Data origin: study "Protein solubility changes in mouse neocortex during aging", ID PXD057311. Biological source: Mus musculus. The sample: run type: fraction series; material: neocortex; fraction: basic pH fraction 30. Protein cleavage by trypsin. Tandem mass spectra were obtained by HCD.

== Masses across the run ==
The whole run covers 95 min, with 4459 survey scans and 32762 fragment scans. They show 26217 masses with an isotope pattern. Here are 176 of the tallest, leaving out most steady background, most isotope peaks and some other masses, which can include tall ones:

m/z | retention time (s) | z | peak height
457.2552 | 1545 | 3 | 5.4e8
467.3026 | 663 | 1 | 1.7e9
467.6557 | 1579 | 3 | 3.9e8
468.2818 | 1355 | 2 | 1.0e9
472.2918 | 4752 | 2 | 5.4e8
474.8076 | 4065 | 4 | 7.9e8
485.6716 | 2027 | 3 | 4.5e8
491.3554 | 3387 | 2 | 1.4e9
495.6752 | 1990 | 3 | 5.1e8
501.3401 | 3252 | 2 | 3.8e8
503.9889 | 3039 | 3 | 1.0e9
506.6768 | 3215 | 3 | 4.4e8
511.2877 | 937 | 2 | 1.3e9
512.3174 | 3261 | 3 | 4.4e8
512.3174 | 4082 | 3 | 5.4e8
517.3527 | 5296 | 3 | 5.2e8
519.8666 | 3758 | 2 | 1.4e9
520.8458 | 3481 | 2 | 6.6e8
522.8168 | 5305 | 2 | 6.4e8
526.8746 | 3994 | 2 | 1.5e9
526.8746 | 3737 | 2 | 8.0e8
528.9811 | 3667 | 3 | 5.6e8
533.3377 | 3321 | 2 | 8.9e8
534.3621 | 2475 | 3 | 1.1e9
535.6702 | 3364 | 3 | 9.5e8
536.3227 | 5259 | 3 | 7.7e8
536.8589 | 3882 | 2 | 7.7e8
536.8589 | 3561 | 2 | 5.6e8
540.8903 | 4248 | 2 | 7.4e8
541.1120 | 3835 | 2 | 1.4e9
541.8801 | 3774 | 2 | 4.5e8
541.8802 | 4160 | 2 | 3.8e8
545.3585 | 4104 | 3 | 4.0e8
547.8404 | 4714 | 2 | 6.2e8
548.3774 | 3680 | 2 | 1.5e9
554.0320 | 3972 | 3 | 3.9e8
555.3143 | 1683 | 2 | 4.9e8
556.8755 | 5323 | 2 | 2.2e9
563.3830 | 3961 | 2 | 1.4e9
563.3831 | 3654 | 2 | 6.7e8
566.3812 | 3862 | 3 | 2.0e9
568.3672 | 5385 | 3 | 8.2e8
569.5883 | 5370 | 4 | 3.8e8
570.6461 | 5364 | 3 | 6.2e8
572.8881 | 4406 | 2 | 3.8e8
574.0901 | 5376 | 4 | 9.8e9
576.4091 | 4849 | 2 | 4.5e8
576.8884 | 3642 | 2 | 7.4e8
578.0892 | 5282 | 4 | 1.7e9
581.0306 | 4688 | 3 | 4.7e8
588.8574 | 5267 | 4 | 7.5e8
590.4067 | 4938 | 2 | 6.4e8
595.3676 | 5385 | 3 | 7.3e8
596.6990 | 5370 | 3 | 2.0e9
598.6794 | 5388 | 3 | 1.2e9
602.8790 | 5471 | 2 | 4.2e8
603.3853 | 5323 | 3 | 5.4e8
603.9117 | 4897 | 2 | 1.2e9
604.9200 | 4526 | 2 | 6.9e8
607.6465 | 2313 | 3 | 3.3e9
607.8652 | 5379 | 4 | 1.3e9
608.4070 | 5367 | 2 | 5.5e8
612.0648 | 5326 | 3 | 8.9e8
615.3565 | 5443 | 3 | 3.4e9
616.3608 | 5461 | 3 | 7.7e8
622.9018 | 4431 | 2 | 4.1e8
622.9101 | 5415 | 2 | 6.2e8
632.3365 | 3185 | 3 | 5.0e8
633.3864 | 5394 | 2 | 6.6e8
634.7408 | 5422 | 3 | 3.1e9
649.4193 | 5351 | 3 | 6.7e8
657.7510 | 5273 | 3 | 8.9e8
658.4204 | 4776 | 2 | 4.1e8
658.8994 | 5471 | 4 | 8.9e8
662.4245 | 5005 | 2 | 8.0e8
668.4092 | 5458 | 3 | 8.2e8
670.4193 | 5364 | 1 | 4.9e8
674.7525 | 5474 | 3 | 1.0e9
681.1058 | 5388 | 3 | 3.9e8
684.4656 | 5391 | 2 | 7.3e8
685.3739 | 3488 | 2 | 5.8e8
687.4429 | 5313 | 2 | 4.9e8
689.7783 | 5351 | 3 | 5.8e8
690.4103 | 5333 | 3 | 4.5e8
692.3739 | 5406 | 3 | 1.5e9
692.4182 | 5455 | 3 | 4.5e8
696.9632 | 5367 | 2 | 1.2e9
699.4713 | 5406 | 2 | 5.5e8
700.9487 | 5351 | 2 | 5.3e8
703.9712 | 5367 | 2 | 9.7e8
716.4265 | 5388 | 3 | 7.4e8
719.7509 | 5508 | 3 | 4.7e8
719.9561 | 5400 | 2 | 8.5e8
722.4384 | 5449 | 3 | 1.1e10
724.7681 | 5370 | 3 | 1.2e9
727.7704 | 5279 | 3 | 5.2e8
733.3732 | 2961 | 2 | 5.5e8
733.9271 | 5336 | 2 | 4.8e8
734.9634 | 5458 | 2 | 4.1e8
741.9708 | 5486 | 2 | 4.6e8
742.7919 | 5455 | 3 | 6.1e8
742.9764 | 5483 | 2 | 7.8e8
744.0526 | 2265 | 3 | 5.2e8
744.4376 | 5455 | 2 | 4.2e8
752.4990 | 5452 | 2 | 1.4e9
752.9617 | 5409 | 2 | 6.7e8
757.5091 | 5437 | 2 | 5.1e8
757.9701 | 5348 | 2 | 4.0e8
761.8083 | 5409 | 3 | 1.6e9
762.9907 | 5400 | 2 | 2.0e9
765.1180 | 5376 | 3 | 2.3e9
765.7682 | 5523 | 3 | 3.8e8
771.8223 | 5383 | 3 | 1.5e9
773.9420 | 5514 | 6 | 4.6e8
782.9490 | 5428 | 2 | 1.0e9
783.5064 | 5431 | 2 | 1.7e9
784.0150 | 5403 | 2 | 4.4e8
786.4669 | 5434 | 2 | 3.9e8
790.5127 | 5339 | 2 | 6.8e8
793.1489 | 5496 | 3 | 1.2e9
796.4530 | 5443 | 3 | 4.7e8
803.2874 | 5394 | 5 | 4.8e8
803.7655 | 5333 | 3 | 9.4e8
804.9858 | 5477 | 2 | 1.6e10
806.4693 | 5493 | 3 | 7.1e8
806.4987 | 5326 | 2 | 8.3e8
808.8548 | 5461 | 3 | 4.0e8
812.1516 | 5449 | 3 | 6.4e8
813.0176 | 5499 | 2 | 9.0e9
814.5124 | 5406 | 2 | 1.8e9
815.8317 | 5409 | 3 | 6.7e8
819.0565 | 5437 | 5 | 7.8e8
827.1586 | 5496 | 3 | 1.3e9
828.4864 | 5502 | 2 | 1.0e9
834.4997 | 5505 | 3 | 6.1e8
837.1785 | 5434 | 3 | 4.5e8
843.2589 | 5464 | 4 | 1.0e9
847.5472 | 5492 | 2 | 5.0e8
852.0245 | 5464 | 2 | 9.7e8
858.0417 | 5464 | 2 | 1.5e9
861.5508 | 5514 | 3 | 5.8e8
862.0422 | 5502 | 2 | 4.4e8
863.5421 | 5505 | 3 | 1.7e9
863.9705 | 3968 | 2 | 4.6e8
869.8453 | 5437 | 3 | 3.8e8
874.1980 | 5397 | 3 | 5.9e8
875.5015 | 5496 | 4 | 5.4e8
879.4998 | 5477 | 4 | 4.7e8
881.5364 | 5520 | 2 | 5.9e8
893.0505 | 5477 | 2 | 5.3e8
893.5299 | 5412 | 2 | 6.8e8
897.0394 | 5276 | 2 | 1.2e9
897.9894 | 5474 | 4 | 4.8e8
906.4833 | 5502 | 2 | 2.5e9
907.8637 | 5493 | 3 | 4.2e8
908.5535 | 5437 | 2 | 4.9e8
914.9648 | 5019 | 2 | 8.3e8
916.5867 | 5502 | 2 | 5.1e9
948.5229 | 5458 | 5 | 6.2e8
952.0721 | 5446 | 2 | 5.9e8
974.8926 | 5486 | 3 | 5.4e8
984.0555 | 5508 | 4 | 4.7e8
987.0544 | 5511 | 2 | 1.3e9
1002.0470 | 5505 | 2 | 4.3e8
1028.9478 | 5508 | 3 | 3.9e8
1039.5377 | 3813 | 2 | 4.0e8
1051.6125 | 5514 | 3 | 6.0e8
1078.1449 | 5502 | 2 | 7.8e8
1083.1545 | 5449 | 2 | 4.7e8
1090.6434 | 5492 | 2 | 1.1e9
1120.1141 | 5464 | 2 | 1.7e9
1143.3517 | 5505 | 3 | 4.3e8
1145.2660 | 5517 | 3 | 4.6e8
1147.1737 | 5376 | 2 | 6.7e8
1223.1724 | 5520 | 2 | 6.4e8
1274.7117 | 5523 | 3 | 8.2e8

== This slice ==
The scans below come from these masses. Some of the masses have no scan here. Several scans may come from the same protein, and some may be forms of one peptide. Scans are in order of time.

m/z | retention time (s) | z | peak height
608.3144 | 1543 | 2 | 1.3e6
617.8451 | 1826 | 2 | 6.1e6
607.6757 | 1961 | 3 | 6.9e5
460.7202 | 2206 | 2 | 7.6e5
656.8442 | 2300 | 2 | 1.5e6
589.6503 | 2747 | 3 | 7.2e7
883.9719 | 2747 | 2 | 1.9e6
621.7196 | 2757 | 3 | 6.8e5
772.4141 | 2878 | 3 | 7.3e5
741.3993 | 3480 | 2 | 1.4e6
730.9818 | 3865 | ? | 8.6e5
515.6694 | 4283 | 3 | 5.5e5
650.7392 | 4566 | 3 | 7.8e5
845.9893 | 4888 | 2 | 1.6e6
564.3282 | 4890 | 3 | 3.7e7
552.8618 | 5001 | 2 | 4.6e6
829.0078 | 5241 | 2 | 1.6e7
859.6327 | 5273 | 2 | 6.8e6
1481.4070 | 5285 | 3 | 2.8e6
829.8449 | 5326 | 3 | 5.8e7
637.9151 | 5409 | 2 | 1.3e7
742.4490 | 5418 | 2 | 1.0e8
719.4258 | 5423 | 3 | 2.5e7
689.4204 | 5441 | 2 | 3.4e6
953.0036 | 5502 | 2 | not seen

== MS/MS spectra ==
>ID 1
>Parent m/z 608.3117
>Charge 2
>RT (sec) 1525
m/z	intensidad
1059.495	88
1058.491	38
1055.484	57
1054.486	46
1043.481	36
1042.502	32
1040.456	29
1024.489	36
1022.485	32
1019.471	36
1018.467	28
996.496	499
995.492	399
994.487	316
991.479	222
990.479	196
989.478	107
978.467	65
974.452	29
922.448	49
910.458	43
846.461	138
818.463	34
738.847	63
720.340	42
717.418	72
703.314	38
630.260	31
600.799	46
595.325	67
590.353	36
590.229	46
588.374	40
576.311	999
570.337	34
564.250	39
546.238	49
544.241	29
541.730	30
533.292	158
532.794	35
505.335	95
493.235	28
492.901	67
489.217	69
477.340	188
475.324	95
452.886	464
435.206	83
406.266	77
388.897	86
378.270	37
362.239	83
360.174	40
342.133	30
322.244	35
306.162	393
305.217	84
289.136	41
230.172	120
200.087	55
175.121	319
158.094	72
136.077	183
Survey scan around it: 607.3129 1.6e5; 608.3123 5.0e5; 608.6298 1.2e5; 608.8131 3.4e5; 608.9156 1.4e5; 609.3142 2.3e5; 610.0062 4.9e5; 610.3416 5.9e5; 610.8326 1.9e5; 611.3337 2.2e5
Possible sequences:
1) [TMTpro]-TVM[Oxidation]EEMR: 0.99
Protein: Isoform 2 of Cysteine--tRNA ligase, cytoplasmic (Cars1, Q9ER72-2) (or a close relative)
Fragment matches: 158.094 -> y1-17, 175.121 -> y1, 289.136 -> y2-17, 305.217 -> whole tag, 306.162 -> y2, 378.270 -> a1, 406.266 -> b1, 435.206 -> y3, 477.340 -> a2, 505.335 -> b2, 546.238 -> y4-18, 564.250 -> y4, 576.311 -> precursor-64^2, 588.374 -> b3-64, 717.418 -> b4-64, 846.461 -> b5-64, 910.458 -> b5

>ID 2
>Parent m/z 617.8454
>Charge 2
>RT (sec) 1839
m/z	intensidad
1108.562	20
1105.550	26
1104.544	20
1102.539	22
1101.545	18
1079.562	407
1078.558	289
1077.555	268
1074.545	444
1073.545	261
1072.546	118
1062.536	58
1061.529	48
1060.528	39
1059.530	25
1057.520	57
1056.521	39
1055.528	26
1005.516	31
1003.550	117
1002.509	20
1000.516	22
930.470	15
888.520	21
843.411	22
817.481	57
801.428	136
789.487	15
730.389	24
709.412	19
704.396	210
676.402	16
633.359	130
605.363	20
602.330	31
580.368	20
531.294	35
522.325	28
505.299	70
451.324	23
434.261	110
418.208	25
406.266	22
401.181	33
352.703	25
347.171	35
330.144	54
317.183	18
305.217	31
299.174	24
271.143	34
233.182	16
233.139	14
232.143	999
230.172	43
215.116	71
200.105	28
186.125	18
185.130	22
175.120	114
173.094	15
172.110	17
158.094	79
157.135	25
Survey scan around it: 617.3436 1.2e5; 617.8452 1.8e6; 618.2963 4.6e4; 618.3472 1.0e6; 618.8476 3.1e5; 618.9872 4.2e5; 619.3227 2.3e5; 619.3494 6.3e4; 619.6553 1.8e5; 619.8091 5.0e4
Possible sequences:
1) [TMTpro]-EAQALADGR: 0.99
Protein: Ecotropic viral integration site 5 like (Evi5l, H3BKQ3)
Fragment matches: 157.135 -> int. AL-28, 158.094 -> y1-17, 172.110 -> int. AQ-28, 175.120 -> y1, 185.130 -> int. AL, 200.105 -> int. AQ, 215.116 -> y2-17, 232.143 -> y2, 271.143 -> int. AQA, 305.217 -> whole tag, 330.144 -> y3-17, 347.171 -> y3, 401.181 -> y4-17, 406.266 -> a1, 418.208 -> y4, 434.261 -> b1, 505.299 -> b2, 531.294 -> y5, 602.330 -> y6, 605.363 -> a3, 633.359 -> b3, 676.402 -> a4, 704.396 -> b4, 730.389 -> y7, 789.487 -> a5, 801.428 -> y8, 817.481 -> b5, 888.520 -> b6, 1003.550 -> b7

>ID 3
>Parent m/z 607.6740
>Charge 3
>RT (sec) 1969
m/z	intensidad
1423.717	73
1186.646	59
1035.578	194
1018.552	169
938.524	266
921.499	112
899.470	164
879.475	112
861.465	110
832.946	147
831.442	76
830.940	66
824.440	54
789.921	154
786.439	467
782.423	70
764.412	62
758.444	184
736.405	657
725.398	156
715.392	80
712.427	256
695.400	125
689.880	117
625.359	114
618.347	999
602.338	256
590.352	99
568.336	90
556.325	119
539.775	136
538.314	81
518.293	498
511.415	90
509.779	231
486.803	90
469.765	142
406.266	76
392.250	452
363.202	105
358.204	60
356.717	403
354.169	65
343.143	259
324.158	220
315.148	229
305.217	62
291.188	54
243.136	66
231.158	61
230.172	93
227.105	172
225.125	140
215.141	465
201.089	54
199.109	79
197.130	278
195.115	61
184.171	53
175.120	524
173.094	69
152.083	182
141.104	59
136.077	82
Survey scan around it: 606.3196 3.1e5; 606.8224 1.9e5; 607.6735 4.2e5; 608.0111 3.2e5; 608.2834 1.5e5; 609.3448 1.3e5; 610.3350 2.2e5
Possible sequences:
1) [TMTpro]-SPEPAPPEPQGVRR: 0.99
Protein: LON peptidase N-terminal domain and ring finger 2 (Lonrf2, F6ZE64)
Fragment matches: 175.120 -> y1, 195.115 -> int. PP, 199.109 -> int. PE-28, 227.105 -> int. PE, 305.217 -> whole tag, 324.158 -> int. PEP, 356.717 -> y6^2, 392.250 -> b1, 469.765 -> y8^2, 509.779 -> y9-17^2, 518.293 -> y9^2, 538.314 -> int. PQGVR, 590.352 -> a3, 602.338 -> y11^2, 618.347 -> b3, 695.400 -> y6-17, 712.427 -> y6, 758.444 -> a5, 786.439 -> b5, 824.440 -> y7-17, 921.499 -> y8-17, 938.524 -> y8, 1018.552 -> y9-17, 1035.578 -> y9, 1186.646 -> y11-17

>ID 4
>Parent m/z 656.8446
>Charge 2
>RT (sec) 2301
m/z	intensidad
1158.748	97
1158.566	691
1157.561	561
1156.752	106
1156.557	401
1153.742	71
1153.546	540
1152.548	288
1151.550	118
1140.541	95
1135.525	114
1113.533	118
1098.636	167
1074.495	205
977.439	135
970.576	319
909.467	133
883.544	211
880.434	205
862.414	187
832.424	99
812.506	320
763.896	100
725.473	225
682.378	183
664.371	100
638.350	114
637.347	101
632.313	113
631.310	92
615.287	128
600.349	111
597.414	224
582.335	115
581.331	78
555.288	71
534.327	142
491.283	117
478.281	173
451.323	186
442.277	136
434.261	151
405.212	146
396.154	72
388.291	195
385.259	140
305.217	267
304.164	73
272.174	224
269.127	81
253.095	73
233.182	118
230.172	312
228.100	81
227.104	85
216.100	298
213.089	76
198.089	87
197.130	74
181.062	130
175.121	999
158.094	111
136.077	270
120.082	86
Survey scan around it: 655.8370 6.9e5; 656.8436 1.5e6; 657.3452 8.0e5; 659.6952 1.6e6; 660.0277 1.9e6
Possible sequences:
1) [TMTpro]-EFTPETER: 0.99
Protein: Protein phosphatase 1J (Ppm1j, Q149T7) (or a close relative)
Fragment matches: 120.082 -> Imm-F, 158.094 -> y1-17, 175.121 -> y1, 304.164 -> y2, 305.217 -> whole tag, 405.212 -> y3, 434.261 -> b1, 581.331 -> b2, 631.310 -> y5, 664.371 -> b3-18, 682.378 -> b3

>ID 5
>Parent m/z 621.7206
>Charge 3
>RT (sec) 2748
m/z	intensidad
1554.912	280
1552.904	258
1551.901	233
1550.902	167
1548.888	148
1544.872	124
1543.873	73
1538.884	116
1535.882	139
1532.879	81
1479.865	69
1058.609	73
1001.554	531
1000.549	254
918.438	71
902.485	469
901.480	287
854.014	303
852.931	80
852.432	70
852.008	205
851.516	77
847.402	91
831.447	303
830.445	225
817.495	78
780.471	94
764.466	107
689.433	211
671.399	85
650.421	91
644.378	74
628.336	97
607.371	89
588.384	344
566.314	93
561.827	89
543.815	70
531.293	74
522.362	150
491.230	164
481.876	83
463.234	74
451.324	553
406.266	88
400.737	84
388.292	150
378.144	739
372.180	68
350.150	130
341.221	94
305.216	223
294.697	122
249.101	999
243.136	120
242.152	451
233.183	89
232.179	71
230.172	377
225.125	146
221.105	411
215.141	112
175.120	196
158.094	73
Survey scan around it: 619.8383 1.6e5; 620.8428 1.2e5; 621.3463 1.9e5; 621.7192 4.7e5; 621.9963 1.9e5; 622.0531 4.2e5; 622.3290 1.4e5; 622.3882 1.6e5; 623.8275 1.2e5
Possible sequences:
1) [TMTpro]-TNK[TMTpro]FNQAK[TMTpro]: 0.90
Protein: Nuclear receptor-interacting protein 3 (Nrip3, Q9JJR9)
Fragment matches: 305.216 -> whole tag, 406.266 -> b1, 451.324 -> y1, 522.362 -> y2, 607.371 -> b5^2, 650.421 -> y3, 671.399 -> b6^2, 764.466 -> y4

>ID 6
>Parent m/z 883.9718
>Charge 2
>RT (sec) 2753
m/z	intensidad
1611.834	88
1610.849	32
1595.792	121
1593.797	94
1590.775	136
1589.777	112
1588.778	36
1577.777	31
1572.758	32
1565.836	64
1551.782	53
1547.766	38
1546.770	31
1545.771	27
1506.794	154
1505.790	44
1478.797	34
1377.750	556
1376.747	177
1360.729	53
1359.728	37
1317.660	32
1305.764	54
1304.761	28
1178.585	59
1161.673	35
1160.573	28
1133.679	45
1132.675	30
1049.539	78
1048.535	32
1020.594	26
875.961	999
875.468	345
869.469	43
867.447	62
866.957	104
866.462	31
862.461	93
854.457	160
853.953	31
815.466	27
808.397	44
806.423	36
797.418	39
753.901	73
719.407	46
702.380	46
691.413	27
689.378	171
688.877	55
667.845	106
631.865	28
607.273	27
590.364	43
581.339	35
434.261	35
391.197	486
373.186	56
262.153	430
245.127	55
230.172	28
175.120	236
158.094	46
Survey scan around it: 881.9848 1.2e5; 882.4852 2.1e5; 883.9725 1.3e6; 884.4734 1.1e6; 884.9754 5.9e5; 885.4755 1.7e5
Possible sequences:
1) [TMTpro]-EREIQSITDESR: 0.99
Protein: Solute carrier family 12 member 5 (Slc12a5, Q91V14)
Fragment matches: 158.094 -> y1-17, 175.120 -> y1, 245.127 -> y2-17, 262.153 -> y2, 373.186 -> y3-18, 391.197 -> y3, 434.261 -> b1, 590.364 -> b2, 607.273 -> y5, 688.877 -> b9^2, 691.413 -> a3, 702.380 -> b3-17, 719.407 -> b3, 815.466 -> b4-17, 1048.535 -> y9, 1359.728 -> b9-17, 1360.729 -> b9-17 iso1, 1376.747 -> b9, 1505.790 -> b10

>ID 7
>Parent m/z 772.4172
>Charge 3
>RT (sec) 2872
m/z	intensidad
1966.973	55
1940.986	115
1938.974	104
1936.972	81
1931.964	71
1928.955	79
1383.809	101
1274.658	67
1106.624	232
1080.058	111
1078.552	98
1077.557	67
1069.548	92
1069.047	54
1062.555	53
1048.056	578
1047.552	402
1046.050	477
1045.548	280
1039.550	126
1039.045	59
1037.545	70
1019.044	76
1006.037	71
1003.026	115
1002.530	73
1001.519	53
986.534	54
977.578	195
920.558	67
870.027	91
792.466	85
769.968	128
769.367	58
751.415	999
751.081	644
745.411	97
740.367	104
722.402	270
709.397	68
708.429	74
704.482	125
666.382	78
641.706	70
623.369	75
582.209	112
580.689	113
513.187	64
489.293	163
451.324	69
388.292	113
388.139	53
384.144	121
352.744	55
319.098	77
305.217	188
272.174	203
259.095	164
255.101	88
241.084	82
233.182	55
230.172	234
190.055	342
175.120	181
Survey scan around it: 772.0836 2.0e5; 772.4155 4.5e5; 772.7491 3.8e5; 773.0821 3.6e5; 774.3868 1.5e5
Possible sequences:
1) [Acetyl]-M[Oxidation]EEESIK[TMTpro]EGSEK[TMTpro]PR: 0.99
Protein: Pleckstrin homology domain-containing family O member 2 (Plekho2, Q8K124)
Fragment matches: 175.120 -> y1, 190.055 -> b1, 255.101 -> b2-64, 272.174 -> y2, 305.217 -> whole tag, 319.098 -> b2, 352.744 -> y3^2, 384.144 -> b3-64, 388.139 -> int. EEE, 489.293 -> y6^2, 513.187 -> b4-64, 623.369 -> y11^3, 666.382 -> y12^3, 704.482 -> y3, 709.397 -> y13^3, 751.081 -> precursor-64^3, 751.415 -> precursor-64^3 iso1, 769.968 -> y8^2, 870.027 -> y10^2, 920.558 -> y5, 977.578 -> y6, 1062.555 -> b13-17^2, 1106.624 -> y7, 1274.658 -> b8-64

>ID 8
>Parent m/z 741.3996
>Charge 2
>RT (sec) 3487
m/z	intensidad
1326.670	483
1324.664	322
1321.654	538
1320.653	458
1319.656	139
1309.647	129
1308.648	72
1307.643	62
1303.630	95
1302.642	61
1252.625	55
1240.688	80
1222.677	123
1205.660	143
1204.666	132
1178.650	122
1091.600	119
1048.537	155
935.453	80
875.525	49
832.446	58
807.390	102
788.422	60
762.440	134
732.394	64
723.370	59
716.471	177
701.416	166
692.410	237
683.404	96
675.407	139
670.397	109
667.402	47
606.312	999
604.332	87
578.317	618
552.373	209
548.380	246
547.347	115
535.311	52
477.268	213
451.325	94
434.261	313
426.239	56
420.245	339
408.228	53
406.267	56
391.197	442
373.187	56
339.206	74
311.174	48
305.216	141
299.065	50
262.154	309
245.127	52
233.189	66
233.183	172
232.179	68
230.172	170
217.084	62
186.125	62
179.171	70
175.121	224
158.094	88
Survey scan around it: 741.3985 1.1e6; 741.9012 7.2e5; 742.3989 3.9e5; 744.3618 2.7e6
Against scan 6, the neutral mass is about 285.14 Da lighter. The peaks in common include scan 6's b1, y1, y2, y3 and y9. Shifted by that mass: that scan's b9 to 1091.600 (b7 here).
Possible sequences:
1) [TMTpro]-EIQSITDESR: 0.99
Protein: Solute carrier family 12 member 5 (Slc12a5, Q91V14)
Fragment matches: 158.094 -> y1-17, 175.121 -> y1, 245.127 -> y2-17, 262.154 -> y2, 305.216 -> whole tag, 373.187 -> y3-18, 391.197 -> y3, 406.267 -> a1, 434.261 -> b1, 547.347 -> b2, 675.407 -> b3, 732.394 -> precursor-18^2, 762.440 -> b4, 807.390 -> y7, 875.525 -> b5, 935.453 -> y8, 1048.537 -> y9, 1091.600 -> b7

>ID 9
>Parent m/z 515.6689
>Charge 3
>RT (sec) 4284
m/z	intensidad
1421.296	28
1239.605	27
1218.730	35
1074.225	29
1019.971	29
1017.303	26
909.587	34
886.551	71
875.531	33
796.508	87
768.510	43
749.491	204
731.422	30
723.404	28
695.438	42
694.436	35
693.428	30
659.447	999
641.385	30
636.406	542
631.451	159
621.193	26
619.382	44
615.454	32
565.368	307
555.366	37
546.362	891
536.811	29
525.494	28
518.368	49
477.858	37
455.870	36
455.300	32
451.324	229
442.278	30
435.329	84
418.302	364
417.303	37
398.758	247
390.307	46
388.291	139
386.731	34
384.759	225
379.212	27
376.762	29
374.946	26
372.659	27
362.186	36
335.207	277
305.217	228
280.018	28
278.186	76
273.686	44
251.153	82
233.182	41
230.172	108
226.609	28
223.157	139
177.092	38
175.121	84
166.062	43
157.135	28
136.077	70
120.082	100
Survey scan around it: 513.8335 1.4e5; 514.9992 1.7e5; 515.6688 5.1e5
Possible sequences:
1) [TMTpro]-IQLHLANK[TMTpro]: 0.99
Protein: Tapasin-related protein (Tapbpl, Q8VD31)
Fragment matches: 223.157 -> int. LH-28, 251.153 -> int. LH, 305.217 -> whole tag, 379.212 -> int. QLH, 390.307 -> a1, 398.758 -> b4^2, 418.302 -> b1, 451.324 -> y1, 455.300 -> b5^2, 518.368 -> a2, 546.362 -> b2, 565.368 -> y2, 619.382 -> y3-17, 631.451 -> a3, 636.406 -> y3, 659.447 -> b3, 749.491 -> y4, 768.510 -> a4, 796.508 -> b4, 886.551 -> y5, 909.587 -> b5

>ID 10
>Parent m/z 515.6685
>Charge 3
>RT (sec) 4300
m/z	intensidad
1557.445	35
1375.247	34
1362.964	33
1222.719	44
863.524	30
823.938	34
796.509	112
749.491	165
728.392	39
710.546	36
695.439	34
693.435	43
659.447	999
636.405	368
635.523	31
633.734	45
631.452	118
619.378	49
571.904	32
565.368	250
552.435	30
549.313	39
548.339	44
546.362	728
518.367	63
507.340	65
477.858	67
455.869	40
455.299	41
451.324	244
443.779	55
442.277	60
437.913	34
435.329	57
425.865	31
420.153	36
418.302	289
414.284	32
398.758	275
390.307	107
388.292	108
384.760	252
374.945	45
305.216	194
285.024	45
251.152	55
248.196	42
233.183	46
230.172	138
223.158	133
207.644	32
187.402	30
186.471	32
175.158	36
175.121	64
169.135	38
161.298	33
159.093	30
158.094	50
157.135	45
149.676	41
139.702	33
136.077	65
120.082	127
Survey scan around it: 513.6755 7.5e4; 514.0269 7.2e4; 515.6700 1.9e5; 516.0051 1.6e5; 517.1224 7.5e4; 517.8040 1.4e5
The same precursor as scan 9 and at about the same time. The peaks in common include that scan's b3, b4, b4^2, b5^2, y1, y2, y3 and y4.
Possible sequences:
1) [TMTpro]-IQLHLANK[TMTpro]: 0.99
Protein: Tapasin-related protein (Tapbpl, Q8VD31)
Fragment matches: 223.158 -> int. LH-28, 251.152 -> int. LH, 305.216 -> whole tag, 390.307 -> a1, 398.758 -> b4^2, 418.302 -> b1, 443.779 -> y5^2, 451.324 -> y1, 455.299 -> b5^2, 518.367 -> a2, 546.362 -> b2, 548.339 -> y2-17, 565.368 -> y2, 619.378 -> y3-17, 631.452 -> a3, 636.405 -> y3, 659.447 -> b3, 749.491 -> y4, 796.509 -> b4

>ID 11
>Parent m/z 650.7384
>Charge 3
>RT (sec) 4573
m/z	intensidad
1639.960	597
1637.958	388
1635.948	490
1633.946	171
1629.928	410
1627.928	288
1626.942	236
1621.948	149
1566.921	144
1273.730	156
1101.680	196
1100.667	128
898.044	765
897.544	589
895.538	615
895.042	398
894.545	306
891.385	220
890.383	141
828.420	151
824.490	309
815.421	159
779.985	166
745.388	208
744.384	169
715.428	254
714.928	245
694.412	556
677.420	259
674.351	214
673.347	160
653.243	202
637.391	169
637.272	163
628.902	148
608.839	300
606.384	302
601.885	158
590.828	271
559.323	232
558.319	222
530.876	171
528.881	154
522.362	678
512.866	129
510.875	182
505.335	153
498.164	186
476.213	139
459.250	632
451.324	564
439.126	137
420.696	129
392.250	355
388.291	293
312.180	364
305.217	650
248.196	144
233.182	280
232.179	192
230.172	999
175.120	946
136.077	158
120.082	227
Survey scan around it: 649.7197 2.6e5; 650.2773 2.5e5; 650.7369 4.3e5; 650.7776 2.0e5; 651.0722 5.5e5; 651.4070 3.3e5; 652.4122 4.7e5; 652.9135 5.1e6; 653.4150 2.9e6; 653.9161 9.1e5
Possible sequences:
1) [TMTpro]-SLTAFK[TMTpro]GDAK[TMTpro]: 0.99
Protein: Protein CMSS1 (Cmss1, Q9CZT6)
Fragment matches: 120.082 -> Imm-F, 305.217 -> whole tag, 392.250 -> b1, 451.324 -> y1, 505.335 -> b2, 522.362 -> y2, 606.384 -> b3, 628.902 -> b6^2, 637.391 -> y3, 677.420 -> b4, 694.412 -> y4, 714.928 -> b8^2, 715.428 -> b8^2 iso1, 779.985 -> y9^2, 824.490 -> b5

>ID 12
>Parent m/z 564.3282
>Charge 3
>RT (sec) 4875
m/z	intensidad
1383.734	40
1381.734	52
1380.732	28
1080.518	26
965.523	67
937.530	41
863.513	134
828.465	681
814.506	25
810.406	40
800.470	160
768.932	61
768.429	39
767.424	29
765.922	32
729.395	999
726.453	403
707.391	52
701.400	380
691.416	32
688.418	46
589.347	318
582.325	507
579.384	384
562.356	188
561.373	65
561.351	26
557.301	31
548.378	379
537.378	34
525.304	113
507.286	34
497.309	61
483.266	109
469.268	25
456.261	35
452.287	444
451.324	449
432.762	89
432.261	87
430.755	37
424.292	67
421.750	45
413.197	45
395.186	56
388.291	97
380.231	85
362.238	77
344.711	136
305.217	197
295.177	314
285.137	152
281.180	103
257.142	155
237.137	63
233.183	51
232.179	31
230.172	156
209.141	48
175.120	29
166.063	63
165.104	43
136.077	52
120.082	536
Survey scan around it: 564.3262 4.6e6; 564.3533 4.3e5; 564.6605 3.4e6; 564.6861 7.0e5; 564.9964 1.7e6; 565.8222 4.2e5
Possible sequences:
1) [TMTpro]-GYGFVHFQK[TMTpro]: 0.99
Protein: Poly(A) binding protein, cytoplasmic 1-like 2A (Pabpc1l2a, A0ABA7IW68)
Fragment matches: 120.082 -> Imm-F, 136.077 -> Imm-Y, 209.141 -> int. VH-28, 237.137 -> int. VH, 257.142 -> int. HF-28, 285.137 -> int. HF, 305.217 -> whole tag, 362.238 -> b1, 413.197 -> int. HFQ, 432.261 -> y4^2, 432.762 -> y4^2 iso1, 451.324 -> y1, 483.266 -> b6^2, 497.309 -> a2, 525.304 -> b2, 561.373 -> y2-18, 562.356 -> y2-17, 579.384 -> y2, 582.325 -> b3, 701.400 -> a4, 726.453 -> y3, 729.395 -> b4, 800.470 -> a5, 828.465 -> b5, 863.513 -> y4, 937.530 -> a6, 965.523 -> b6

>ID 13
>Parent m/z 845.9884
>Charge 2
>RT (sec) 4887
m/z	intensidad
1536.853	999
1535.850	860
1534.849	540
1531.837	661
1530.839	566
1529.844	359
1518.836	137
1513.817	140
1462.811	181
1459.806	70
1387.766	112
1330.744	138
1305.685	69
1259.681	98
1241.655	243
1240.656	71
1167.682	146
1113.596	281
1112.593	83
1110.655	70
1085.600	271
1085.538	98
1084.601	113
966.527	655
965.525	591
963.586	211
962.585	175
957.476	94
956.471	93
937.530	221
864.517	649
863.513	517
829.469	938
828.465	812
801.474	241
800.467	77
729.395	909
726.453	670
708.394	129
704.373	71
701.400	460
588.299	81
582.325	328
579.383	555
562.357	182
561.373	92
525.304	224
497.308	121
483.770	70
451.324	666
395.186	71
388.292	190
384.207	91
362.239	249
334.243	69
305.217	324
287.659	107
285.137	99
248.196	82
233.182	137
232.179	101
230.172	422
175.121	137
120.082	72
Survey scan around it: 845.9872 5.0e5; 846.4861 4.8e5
Same neutral mass as scan 12, in a different charge state and at about the same time. The peaks in common include scan 12's b3, b4, b5, b6, y1, y2, y3 and y4.
Possible sequences:
1) [TMTpro]-GYGFVHFQK[TMTpro]: 0.99
Protein: Poly(A) binding protein, cytoplasmic 1-like 2A (Pabpc1l2a, A0ABA7IW68)
Fragment matches: 120.082 -> Imm-F, 305.217 -> whole tag, 334.243 -> a1, 362.239 -> b1, 384.207 -> int. FVH, 451.324 -> y1, 497.308 -> a2, 525.304 -> b2, 561.373 -> y2-18, 562.357 -> y2-17, 579.383 -> y2, 582.325 -> b3, 701.400 -> a4, 726.453 -> y3, 729.395 -> b4, 800.467 -> a5, 828.465 -> b5, 863.513 -> y4, 937.530 -> a6, 962.585 -> y5, 963.586 -> y5 iso1, 965.525 -> b6, 966.527 -> b6 iso1, 1084.601 -> a7, 1112.593 -> b7, 1240.656 -> b8

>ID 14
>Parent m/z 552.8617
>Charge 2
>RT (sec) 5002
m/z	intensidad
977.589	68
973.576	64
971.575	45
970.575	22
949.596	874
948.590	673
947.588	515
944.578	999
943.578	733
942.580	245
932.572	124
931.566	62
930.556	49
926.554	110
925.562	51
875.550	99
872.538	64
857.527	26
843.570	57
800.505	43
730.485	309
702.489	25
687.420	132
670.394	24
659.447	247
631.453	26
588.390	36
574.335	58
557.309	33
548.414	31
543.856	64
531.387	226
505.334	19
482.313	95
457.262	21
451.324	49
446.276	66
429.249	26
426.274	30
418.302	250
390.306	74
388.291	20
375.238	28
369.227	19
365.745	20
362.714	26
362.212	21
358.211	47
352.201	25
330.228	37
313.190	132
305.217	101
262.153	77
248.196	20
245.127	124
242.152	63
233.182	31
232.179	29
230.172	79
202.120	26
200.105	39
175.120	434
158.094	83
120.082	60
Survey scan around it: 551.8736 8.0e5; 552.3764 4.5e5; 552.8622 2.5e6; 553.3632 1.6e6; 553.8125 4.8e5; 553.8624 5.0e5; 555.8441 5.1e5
Possible sequences:
1) [TMTpro]-LLQAISR: 0.85
2) [TMTpro]-LLQALSR: 0.15
Protein: Solute carrier family 12 member 5 (Slc12a5, Q91V14) (or a close relative)
Fragment matches under the best match: 158.094 -> y1-17, 175.120 -> y1, 245.127 -> y2-17, 262.153 -> y2, 305.217 -> whole tag, 313.190 -> int. LQA, 358.211 -> y3-17, 375.238 -> y3, 390.306 -> a1, 418.302 -> b1, 426.274 -> int. LQAI, 429.249 -> y4-17, 446.276 -> y4, 531.387 -> b2, 543.856 -> precursor-18^2, 557.309 -> y5-17, 574.335 -> y5, 631.453 -> a3, 659.447 -> b3, 670.394 -> y6-17, 687.420 -> y6, 702.489 -> a4, 730.485 -> b4, 843.570 -> b5

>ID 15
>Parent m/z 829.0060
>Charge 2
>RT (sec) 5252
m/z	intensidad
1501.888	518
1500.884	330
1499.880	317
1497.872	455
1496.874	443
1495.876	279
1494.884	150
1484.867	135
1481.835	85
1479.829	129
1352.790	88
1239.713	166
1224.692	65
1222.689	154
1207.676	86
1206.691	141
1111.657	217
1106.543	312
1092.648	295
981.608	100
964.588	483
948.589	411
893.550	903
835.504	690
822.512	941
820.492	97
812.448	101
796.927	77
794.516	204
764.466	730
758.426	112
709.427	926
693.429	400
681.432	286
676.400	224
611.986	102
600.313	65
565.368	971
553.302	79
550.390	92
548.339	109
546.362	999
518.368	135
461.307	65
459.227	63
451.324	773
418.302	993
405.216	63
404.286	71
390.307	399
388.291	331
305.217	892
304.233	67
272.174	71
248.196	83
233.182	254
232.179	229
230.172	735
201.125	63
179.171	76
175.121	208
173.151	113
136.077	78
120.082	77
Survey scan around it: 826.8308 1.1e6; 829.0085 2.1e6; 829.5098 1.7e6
Possible sequences:
1) [TMTpro]-LQYLAAQNK[TMTpro]: 0.99
Protein: Ecotropic viral integration site 5 like (Evi5l, H3BKQ3)
Fragment matches: 136.077 -> Imm-Y, 305.217 -> whole tag, 390.307 -> a1, 405.216 -> int. QYL, 418.302 -> b1, 451.324 -> y1, 518.368 -> a2, 546.362 -> b2, 548.339 -> y2-17, 565.368 -> y2, 676.400 -> y3-17, 681.432 -> a3, 693.429 -> y3, 709.427 -> b3, 764.466 -> y4, 794.516 -> a4, 820.492 -> precursor-17^2, 822.512 -> b4, 835.504 -> y5, 893.550 -> b5, 948.589 -> y6, 964.588 -> b6, 1092.648 -> b7, 1111.657 -> y7, 1206.691 -> b8, 1222.689 -> y8-17, 1239.713 -> y8

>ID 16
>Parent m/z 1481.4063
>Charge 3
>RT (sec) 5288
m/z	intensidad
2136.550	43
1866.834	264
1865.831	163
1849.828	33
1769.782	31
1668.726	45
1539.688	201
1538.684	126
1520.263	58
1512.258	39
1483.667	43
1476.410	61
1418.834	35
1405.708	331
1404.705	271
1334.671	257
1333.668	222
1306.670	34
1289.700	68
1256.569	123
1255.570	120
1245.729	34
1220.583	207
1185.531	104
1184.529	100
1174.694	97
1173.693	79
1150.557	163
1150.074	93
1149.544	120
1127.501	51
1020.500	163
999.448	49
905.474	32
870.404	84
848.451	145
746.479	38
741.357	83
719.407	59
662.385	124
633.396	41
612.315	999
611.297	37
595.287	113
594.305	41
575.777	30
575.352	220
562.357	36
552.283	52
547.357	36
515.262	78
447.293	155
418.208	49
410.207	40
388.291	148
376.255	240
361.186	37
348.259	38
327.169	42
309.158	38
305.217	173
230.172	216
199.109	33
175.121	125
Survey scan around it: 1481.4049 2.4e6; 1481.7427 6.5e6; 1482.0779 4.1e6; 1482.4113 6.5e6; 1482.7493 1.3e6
Possible sequences:
1) [TMTpro]-AAQSGEGDEALAPTQTLAEK[TMTpro]PTEGPEAGGAEEEPPGGER: 0.99
Protein: STE20-like serine/threonine-protein kinase (Slk, O54988)
Fragment matches: 175.121 -> y1, 199.109 -> int. PT, 305.217 -> whole tag, 309.158 -> int. PPGG, 327.169 -> int. PTQ, 348.259 -> a1, 361.186 -> y3, 376.255 -> b1, 418.208 -> y4, 447.293 -> b2, 515.262 -> y5, 547.357 -> a3, 562.357 -> int. EK[TMTpro], 575.352 -> b3, 594.305 -> y6-18, 595.287 -> y6-17, 612.315 -> y6, 633.396 -> int. AEK[TMTpro], 662.385 -> b4, 719.407 -> b5, 741.357 -> y7, 746.479 -> int. LAEK[TMTpro], 848.451 -> b6, 870.404 -> y8, 905.474 -> b7, 999.448 -> y9, 1020.500 -> b8, 1127.501 -> y11, 1149.544 -> b9, 1150.557 -> b9 iso1, 1184.529 -> y12, 1185.531 -> y12 iso1, 1220.583 -> b10, 1255.570 -> y13, 1256.569 -> y13 iso1, 1333.668 -> b11, 1334.671 -> b11 iso1, 1404.705 -> b12, 1405.708 -> b12 iso1, 1538.684 -> y16, 1539.688 -> y16 iso1, 1865.831 -> y19, 1866.834 -> y19 iso1

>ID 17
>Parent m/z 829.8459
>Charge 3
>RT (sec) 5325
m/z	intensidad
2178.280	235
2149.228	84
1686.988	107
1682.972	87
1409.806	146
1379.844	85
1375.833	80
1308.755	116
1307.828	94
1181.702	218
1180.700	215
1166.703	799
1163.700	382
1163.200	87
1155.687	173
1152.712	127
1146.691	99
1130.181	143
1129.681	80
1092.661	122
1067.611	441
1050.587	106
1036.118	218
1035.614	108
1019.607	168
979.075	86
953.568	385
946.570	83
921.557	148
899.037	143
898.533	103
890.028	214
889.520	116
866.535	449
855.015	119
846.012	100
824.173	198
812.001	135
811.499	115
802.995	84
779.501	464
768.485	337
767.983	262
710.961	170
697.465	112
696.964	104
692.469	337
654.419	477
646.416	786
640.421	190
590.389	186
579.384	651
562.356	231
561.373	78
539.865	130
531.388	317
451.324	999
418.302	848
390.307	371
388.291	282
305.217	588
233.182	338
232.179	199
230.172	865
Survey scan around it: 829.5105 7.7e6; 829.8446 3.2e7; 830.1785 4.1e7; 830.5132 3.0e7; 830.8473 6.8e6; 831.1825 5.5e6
Possible sequences:
1) [TMTpro]-IIDK[TMTpro]TQLNSSSLQK[TMTpro]: 0.99
Protein: Serine/threonine-protein kinase MARK2 (Mark2, Q05512)
Fragment matches: 305.217 -> whole tag, 390.307 -> a1, 418.302 -> b1, 451.324 -> y1, 531.388 -> b2, 539.865 -> b4^2, 561.373 -> y2-18, 562.356 -> y2-17, 579.384 -> y2, 590.389 -> b5^2, 646.416 -> b3, 654.419 -> b6^2, 692.469 -> y3, 710.961 -> b7^2, 767.983 -> b8^2, 768.485 -> b8^2 iso1, 779.501 -> y4, 811.499 -> b9^2, 812.001 -> b9^2 iso1, 824.173 -> precursor-17^3, 846.012 -> b10-18^2, 855.015 -> b10^2, 866.535 -> y5, 889.520 -> b11-18^2, 890.028 -> b11-18^2 iso1, 898.533 -> b11^2, 899.037 -> b11^2 iso1, 921.557 -> y11^2, 946.570 -> b12-17^2, 953.568 -> y6, 979.075 -> y12^2, 1035.614 -> y13^2, 1036.118 -> y13^2 iso1, 1050.587 -> y7-17, 1067.611 -> y7, 1180.700 -> y8, 1181.702 -> y8 iso1, 1307.828 -> b6, 1308.755 -> y9, 1409.806 -> y10

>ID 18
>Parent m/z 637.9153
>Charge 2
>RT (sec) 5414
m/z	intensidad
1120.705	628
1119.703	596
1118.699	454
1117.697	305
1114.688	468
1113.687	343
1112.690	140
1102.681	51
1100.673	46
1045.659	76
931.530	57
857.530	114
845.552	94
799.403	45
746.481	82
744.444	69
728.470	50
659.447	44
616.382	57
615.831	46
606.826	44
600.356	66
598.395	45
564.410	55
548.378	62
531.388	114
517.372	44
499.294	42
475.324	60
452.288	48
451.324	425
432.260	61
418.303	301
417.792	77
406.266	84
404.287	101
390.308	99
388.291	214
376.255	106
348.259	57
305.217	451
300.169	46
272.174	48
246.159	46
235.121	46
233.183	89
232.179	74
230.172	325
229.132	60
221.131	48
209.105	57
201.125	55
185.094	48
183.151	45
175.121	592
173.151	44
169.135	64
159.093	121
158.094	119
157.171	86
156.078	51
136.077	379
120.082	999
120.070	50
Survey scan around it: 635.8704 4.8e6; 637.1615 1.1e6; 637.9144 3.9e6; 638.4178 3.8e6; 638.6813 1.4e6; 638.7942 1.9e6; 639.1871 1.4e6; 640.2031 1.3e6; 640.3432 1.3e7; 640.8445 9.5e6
Possible sequences:
1) [TMTpro]-LIQSVIAAR: 0.99
Protein: NAD(+) hydrolase SARM1 (Sarm1, Q6PDS3)
Fragment matches: 158.094 -> y1-17, 175.121 -> y1, 229.132 -> y2-17, 246.159 -> y2, 300.169 -> y3-17, 305.217 -> whole tag, 390.308 -> a1, 418.303 -> b1, 531.388 -> b2, 616.382 -> y6, 659.447 -> b3, 728.470 -> b4-18, 744.444 -> y7, 746.481 -> b4, 845.552 -> b5, 857.530 -> y8

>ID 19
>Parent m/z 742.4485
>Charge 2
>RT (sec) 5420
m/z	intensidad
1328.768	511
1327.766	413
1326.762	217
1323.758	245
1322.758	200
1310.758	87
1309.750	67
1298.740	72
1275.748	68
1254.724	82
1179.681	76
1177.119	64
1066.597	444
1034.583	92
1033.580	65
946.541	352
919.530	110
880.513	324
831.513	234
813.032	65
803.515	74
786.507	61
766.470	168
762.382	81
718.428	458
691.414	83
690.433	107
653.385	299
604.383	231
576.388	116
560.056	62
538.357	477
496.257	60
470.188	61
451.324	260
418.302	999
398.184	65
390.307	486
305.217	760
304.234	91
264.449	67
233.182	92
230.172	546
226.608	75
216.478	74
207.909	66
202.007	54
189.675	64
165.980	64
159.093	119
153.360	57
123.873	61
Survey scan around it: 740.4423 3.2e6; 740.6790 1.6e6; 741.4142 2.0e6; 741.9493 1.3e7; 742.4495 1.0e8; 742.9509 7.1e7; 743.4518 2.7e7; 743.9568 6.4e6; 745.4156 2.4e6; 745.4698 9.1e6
Possible sequences:
1) [TMTpro]-LWNLDSK[TMTpro]: 0.99
Protein: Striatin-3 (Strn3, Q9ERG2)
Fragment matches: 159.093 -> Imm-W, 305.217 -> whole tag, 390.307 -> a1, 418.302 -> b1, 451.324 -> y1, 538.357 -> y2, 576.388 -> a2, 604.383 -> b2, 653.385 -> y3, 690.433 -> a3, 718.428 -> b3, 766.470 -> y4, 803.515 -> a4, 831.513 -> b4, 880.513 -> y5, 946.541 -> b5, 1033.580 -> b6, 1066.597 -> y6

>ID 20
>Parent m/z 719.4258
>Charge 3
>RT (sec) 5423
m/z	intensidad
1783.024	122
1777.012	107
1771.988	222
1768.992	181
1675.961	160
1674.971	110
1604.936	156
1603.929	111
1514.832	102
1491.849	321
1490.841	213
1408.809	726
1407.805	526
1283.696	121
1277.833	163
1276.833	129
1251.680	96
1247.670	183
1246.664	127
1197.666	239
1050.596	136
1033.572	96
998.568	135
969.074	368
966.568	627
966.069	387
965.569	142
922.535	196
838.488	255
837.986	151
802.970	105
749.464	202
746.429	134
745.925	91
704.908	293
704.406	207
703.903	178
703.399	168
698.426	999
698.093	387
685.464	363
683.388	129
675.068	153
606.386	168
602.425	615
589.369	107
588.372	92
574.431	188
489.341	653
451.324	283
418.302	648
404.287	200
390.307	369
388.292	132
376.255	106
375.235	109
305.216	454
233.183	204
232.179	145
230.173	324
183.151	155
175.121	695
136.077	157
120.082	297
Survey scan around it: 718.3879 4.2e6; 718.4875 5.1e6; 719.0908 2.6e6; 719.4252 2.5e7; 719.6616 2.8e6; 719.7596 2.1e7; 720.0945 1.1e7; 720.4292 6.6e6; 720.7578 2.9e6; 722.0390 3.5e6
Possible sequences:
1) [TMTpro]-IALM[Oxidation]PLFQAEK[TMTpro]DR: 0.99
Protein: NADH dehydrogenase [ubiquinone] 1 alpha subcomplex subunit 13 (Ndufa13, Q9ERS2)
Fragment matches: 120.082 -> Imm-F, 175.121 -> y1, 305.216 -> whole tag, 390.307 -> a1, 418.302 -> b1, 489.341 -> b2, 574.431 -> a3, 602.425 -> b3, 685.464 -> b4-64, 698.093 -> precursor-64^3, 704.406 -> y9^2, 704.908 -> y9^2 iso1, 749.464 -> b4, 922.535 -> y5, 1033.572 -> y6-17, 1050.596 -> y6, 1197.666 -> y7, 1407.805 -> y9, 1408.809 -> y9 iso1, 1490.841 -> y10-64, 1491.849 -> y10-64 iso1, 1603.929 -> y11-64, 1604.936 -> y11-64 iso1, 1674.971 -> y12-64, 1675.961 -> y12-64 iso1

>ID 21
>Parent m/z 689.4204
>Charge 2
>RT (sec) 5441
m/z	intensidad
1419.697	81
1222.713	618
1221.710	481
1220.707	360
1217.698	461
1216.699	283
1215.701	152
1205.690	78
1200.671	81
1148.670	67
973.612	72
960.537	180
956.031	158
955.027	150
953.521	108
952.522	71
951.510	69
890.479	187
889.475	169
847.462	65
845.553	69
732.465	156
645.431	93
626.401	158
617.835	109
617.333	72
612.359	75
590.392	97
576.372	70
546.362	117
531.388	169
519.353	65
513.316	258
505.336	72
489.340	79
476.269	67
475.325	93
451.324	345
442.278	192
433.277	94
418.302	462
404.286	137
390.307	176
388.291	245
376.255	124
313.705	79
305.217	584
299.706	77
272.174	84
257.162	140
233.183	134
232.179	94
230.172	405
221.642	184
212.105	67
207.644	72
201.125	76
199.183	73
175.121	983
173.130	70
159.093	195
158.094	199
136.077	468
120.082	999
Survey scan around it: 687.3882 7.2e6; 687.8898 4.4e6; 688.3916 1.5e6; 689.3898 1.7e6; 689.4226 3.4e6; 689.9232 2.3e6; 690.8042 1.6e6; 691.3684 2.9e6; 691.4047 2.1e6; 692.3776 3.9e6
Possible sequences:
1) [TMTpro]-ILNSIQVMR: 0.99
Protein: Ephrin type-B receptor 2 (Ephb2, P54763)
Fragment matches: 158.094 -> y1-17, 175.121 -> y1, 305.217 -> whole tag, 390.307 -> a1, 418.302 -> b1, 531.388 -> b2, 645.431 -> b3, 732.465 -> b4, 845.553 -> b5, 847.462 -> y7, 960.537 -> y8, 973.612 -> b6

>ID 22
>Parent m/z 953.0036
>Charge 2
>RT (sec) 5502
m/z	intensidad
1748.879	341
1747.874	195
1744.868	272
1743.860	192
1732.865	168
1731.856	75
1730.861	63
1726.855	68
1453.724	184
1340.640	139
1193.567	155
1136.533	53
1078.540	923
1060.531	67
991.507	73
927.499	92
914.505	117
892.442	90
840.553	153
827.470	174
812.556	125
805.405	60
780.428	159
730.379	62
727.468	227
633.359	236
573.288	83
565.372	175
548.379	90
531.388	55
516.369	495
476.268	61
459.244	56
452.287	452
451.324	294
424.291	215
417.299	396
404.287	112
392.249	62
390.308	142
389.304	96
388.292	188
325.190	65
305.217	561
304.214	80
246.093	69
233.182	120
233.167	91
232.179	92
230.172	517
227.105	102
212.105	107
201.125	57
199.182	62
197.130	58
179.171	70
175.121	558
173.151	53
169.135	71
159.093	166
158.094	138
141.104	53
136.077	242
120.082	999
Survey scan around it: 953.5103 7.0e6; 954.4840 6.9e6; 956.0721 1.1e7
Possible sequences:
1) [TMTpro]-FLFDSVSSQNMGLR: 0.99
Protein: Importin-5 (Ipo5, Q8BKC5)
Fragment matches: 120.082 -> Imm-F, 158.094 -> y1-17, 175.121 -> y1, 246.093 -> int. NM, 305.217 -> whole tag, 424.291 -> a1, 452.287 -> b1, 459.244 -> y4-17, 476.268 -> y4, 565.372 -> b2, 573.288 -> y5-17, 805.405 -> y7, 827.470 -> b4, 892.442 -> y8, 914.505 -> b5, 991.507 -> y9, 1060.531 -> y10-18, 1078.540 -> y10, 1193.567 -> y11, 1340.640 -> y12, 1453.724 -> y13

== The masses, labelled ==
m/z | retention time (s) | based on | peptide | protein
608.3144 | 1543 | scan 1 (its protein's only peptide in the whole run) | [TMTpro]-TVM[Oxidation]EEMR | Cars1 (or a close relative) (rests on one peptide)
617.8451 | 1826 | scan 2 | [TMTpro]-EAQALADGR | Evi5l
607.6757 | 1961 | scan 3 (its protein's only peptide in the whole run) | [TMTpro]-SPEPAPPEPQGVRR | Lonrf2 (rests on one peptide)
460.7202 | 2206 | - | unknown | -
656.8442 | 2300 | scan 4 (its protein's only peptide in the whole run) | [TMTpro]-EFTPETER | Ppm1j (or a close relative) (rests on one peptide)
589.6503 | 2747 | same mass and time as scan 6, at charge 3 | [TMTpro]-EREIQSITDESR | Slc12a5
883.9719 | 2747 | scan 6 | [TMTpro]-EREIQSITDESR | Slc12a5
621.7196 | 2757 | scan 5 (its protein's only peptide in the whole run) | [TMTpro]-TNK[TMTpro]FNQAK[TMTpro] | Nrip3 (rests on one peptide)
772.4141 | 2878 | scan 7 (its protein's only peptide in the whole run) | [Acetyl]-M[Oxidation]EEESIK[TMTpro]EGSEK[TMTpro]PR | Plekho2 (rests on one peptide)
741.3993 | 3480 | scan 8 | [TMTpro]-EIQSITDESR | Slc12a5
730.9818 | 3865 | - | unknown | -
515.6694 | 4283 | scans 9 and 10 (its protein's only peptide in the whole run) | [TMTpro]-IQLHLANK[TMTpro] | Tapbpl (rests on one peptide)
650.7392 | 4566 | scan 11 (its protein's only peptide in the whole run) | [TMTpro]-SLTAFK[TMTpro]GDAK[TMTpro] | Cmss1 (rests on one peptide)
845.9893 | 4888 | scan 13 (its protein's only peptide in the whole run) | [TMTpro]-GYGFVHFQK[TMTpro] | Pabpc1l2a (rests on one peptide)
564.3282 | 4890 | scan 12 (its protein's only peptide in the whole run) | [TMTpro]-GYGFVHFQK[TMTpro] | Pabpc1l2a (rests on one peptide)
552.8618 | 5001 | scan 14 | [TMTpro]-LLQAISR | Slc12a5 (or a close relative)
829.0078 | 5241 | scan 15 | [TMTpro]-LQYLAAQNK[TMTpro] | Evi5l
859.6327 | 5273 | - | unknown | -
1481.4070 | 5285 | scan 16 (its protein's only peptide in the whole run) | [TMTpro]-AAQSGEGDEALAPTQTLAEK[TMTpro]PTEGPEAGGAEEEPPGGER | Slk (rests on one peptide)
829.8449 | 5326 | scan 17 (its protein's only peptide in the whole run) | [TMTpro]-IIDK[TMTpro]TQLNSSSLQK[TMTpro] | Mark2 (rests on one peptide)
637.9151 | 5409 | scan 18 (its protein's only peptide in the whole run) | [TMTpro]-LIQSVIAAR | Sarm1 (rests on one peptide)
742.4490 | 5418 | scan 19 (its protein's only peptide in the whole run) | [TMTpro]-LWNLDSK[TMTpro] | Strn3 (rests on one peptide)
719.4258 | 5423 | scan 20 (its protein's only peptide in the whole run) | [TMTpro]-IALM[Oxidation]PLFQAEK[TMTpro]DR | Ndufa13 (rests on one peptide)
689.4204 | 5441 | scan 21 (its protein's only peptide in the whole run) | [TMTpro]-ILNSIQVMR | Ephb2 (rests on one peptide)
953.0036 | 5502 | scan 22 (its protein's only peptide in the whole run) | [TMTpro]-FLFDSVSSQNMGLR | Ipo5 (rests on one peptide)

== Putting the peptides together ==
- Scans 2 and 15: 2 peptides of Ecotropic viral integration site 5 like (Evi5l, H3BKQ3). These scans cover residues 580-588 and 622-630 of its 808 residues.
- Scans 6, 8 and 14: 3 peptides of Solute carrier family 12 member 5 (Slc12a5, Q91V14). These scans cover residues 532-538 and 950-961 of its 1138 residues. 1 of the peptides could also come from a close relative.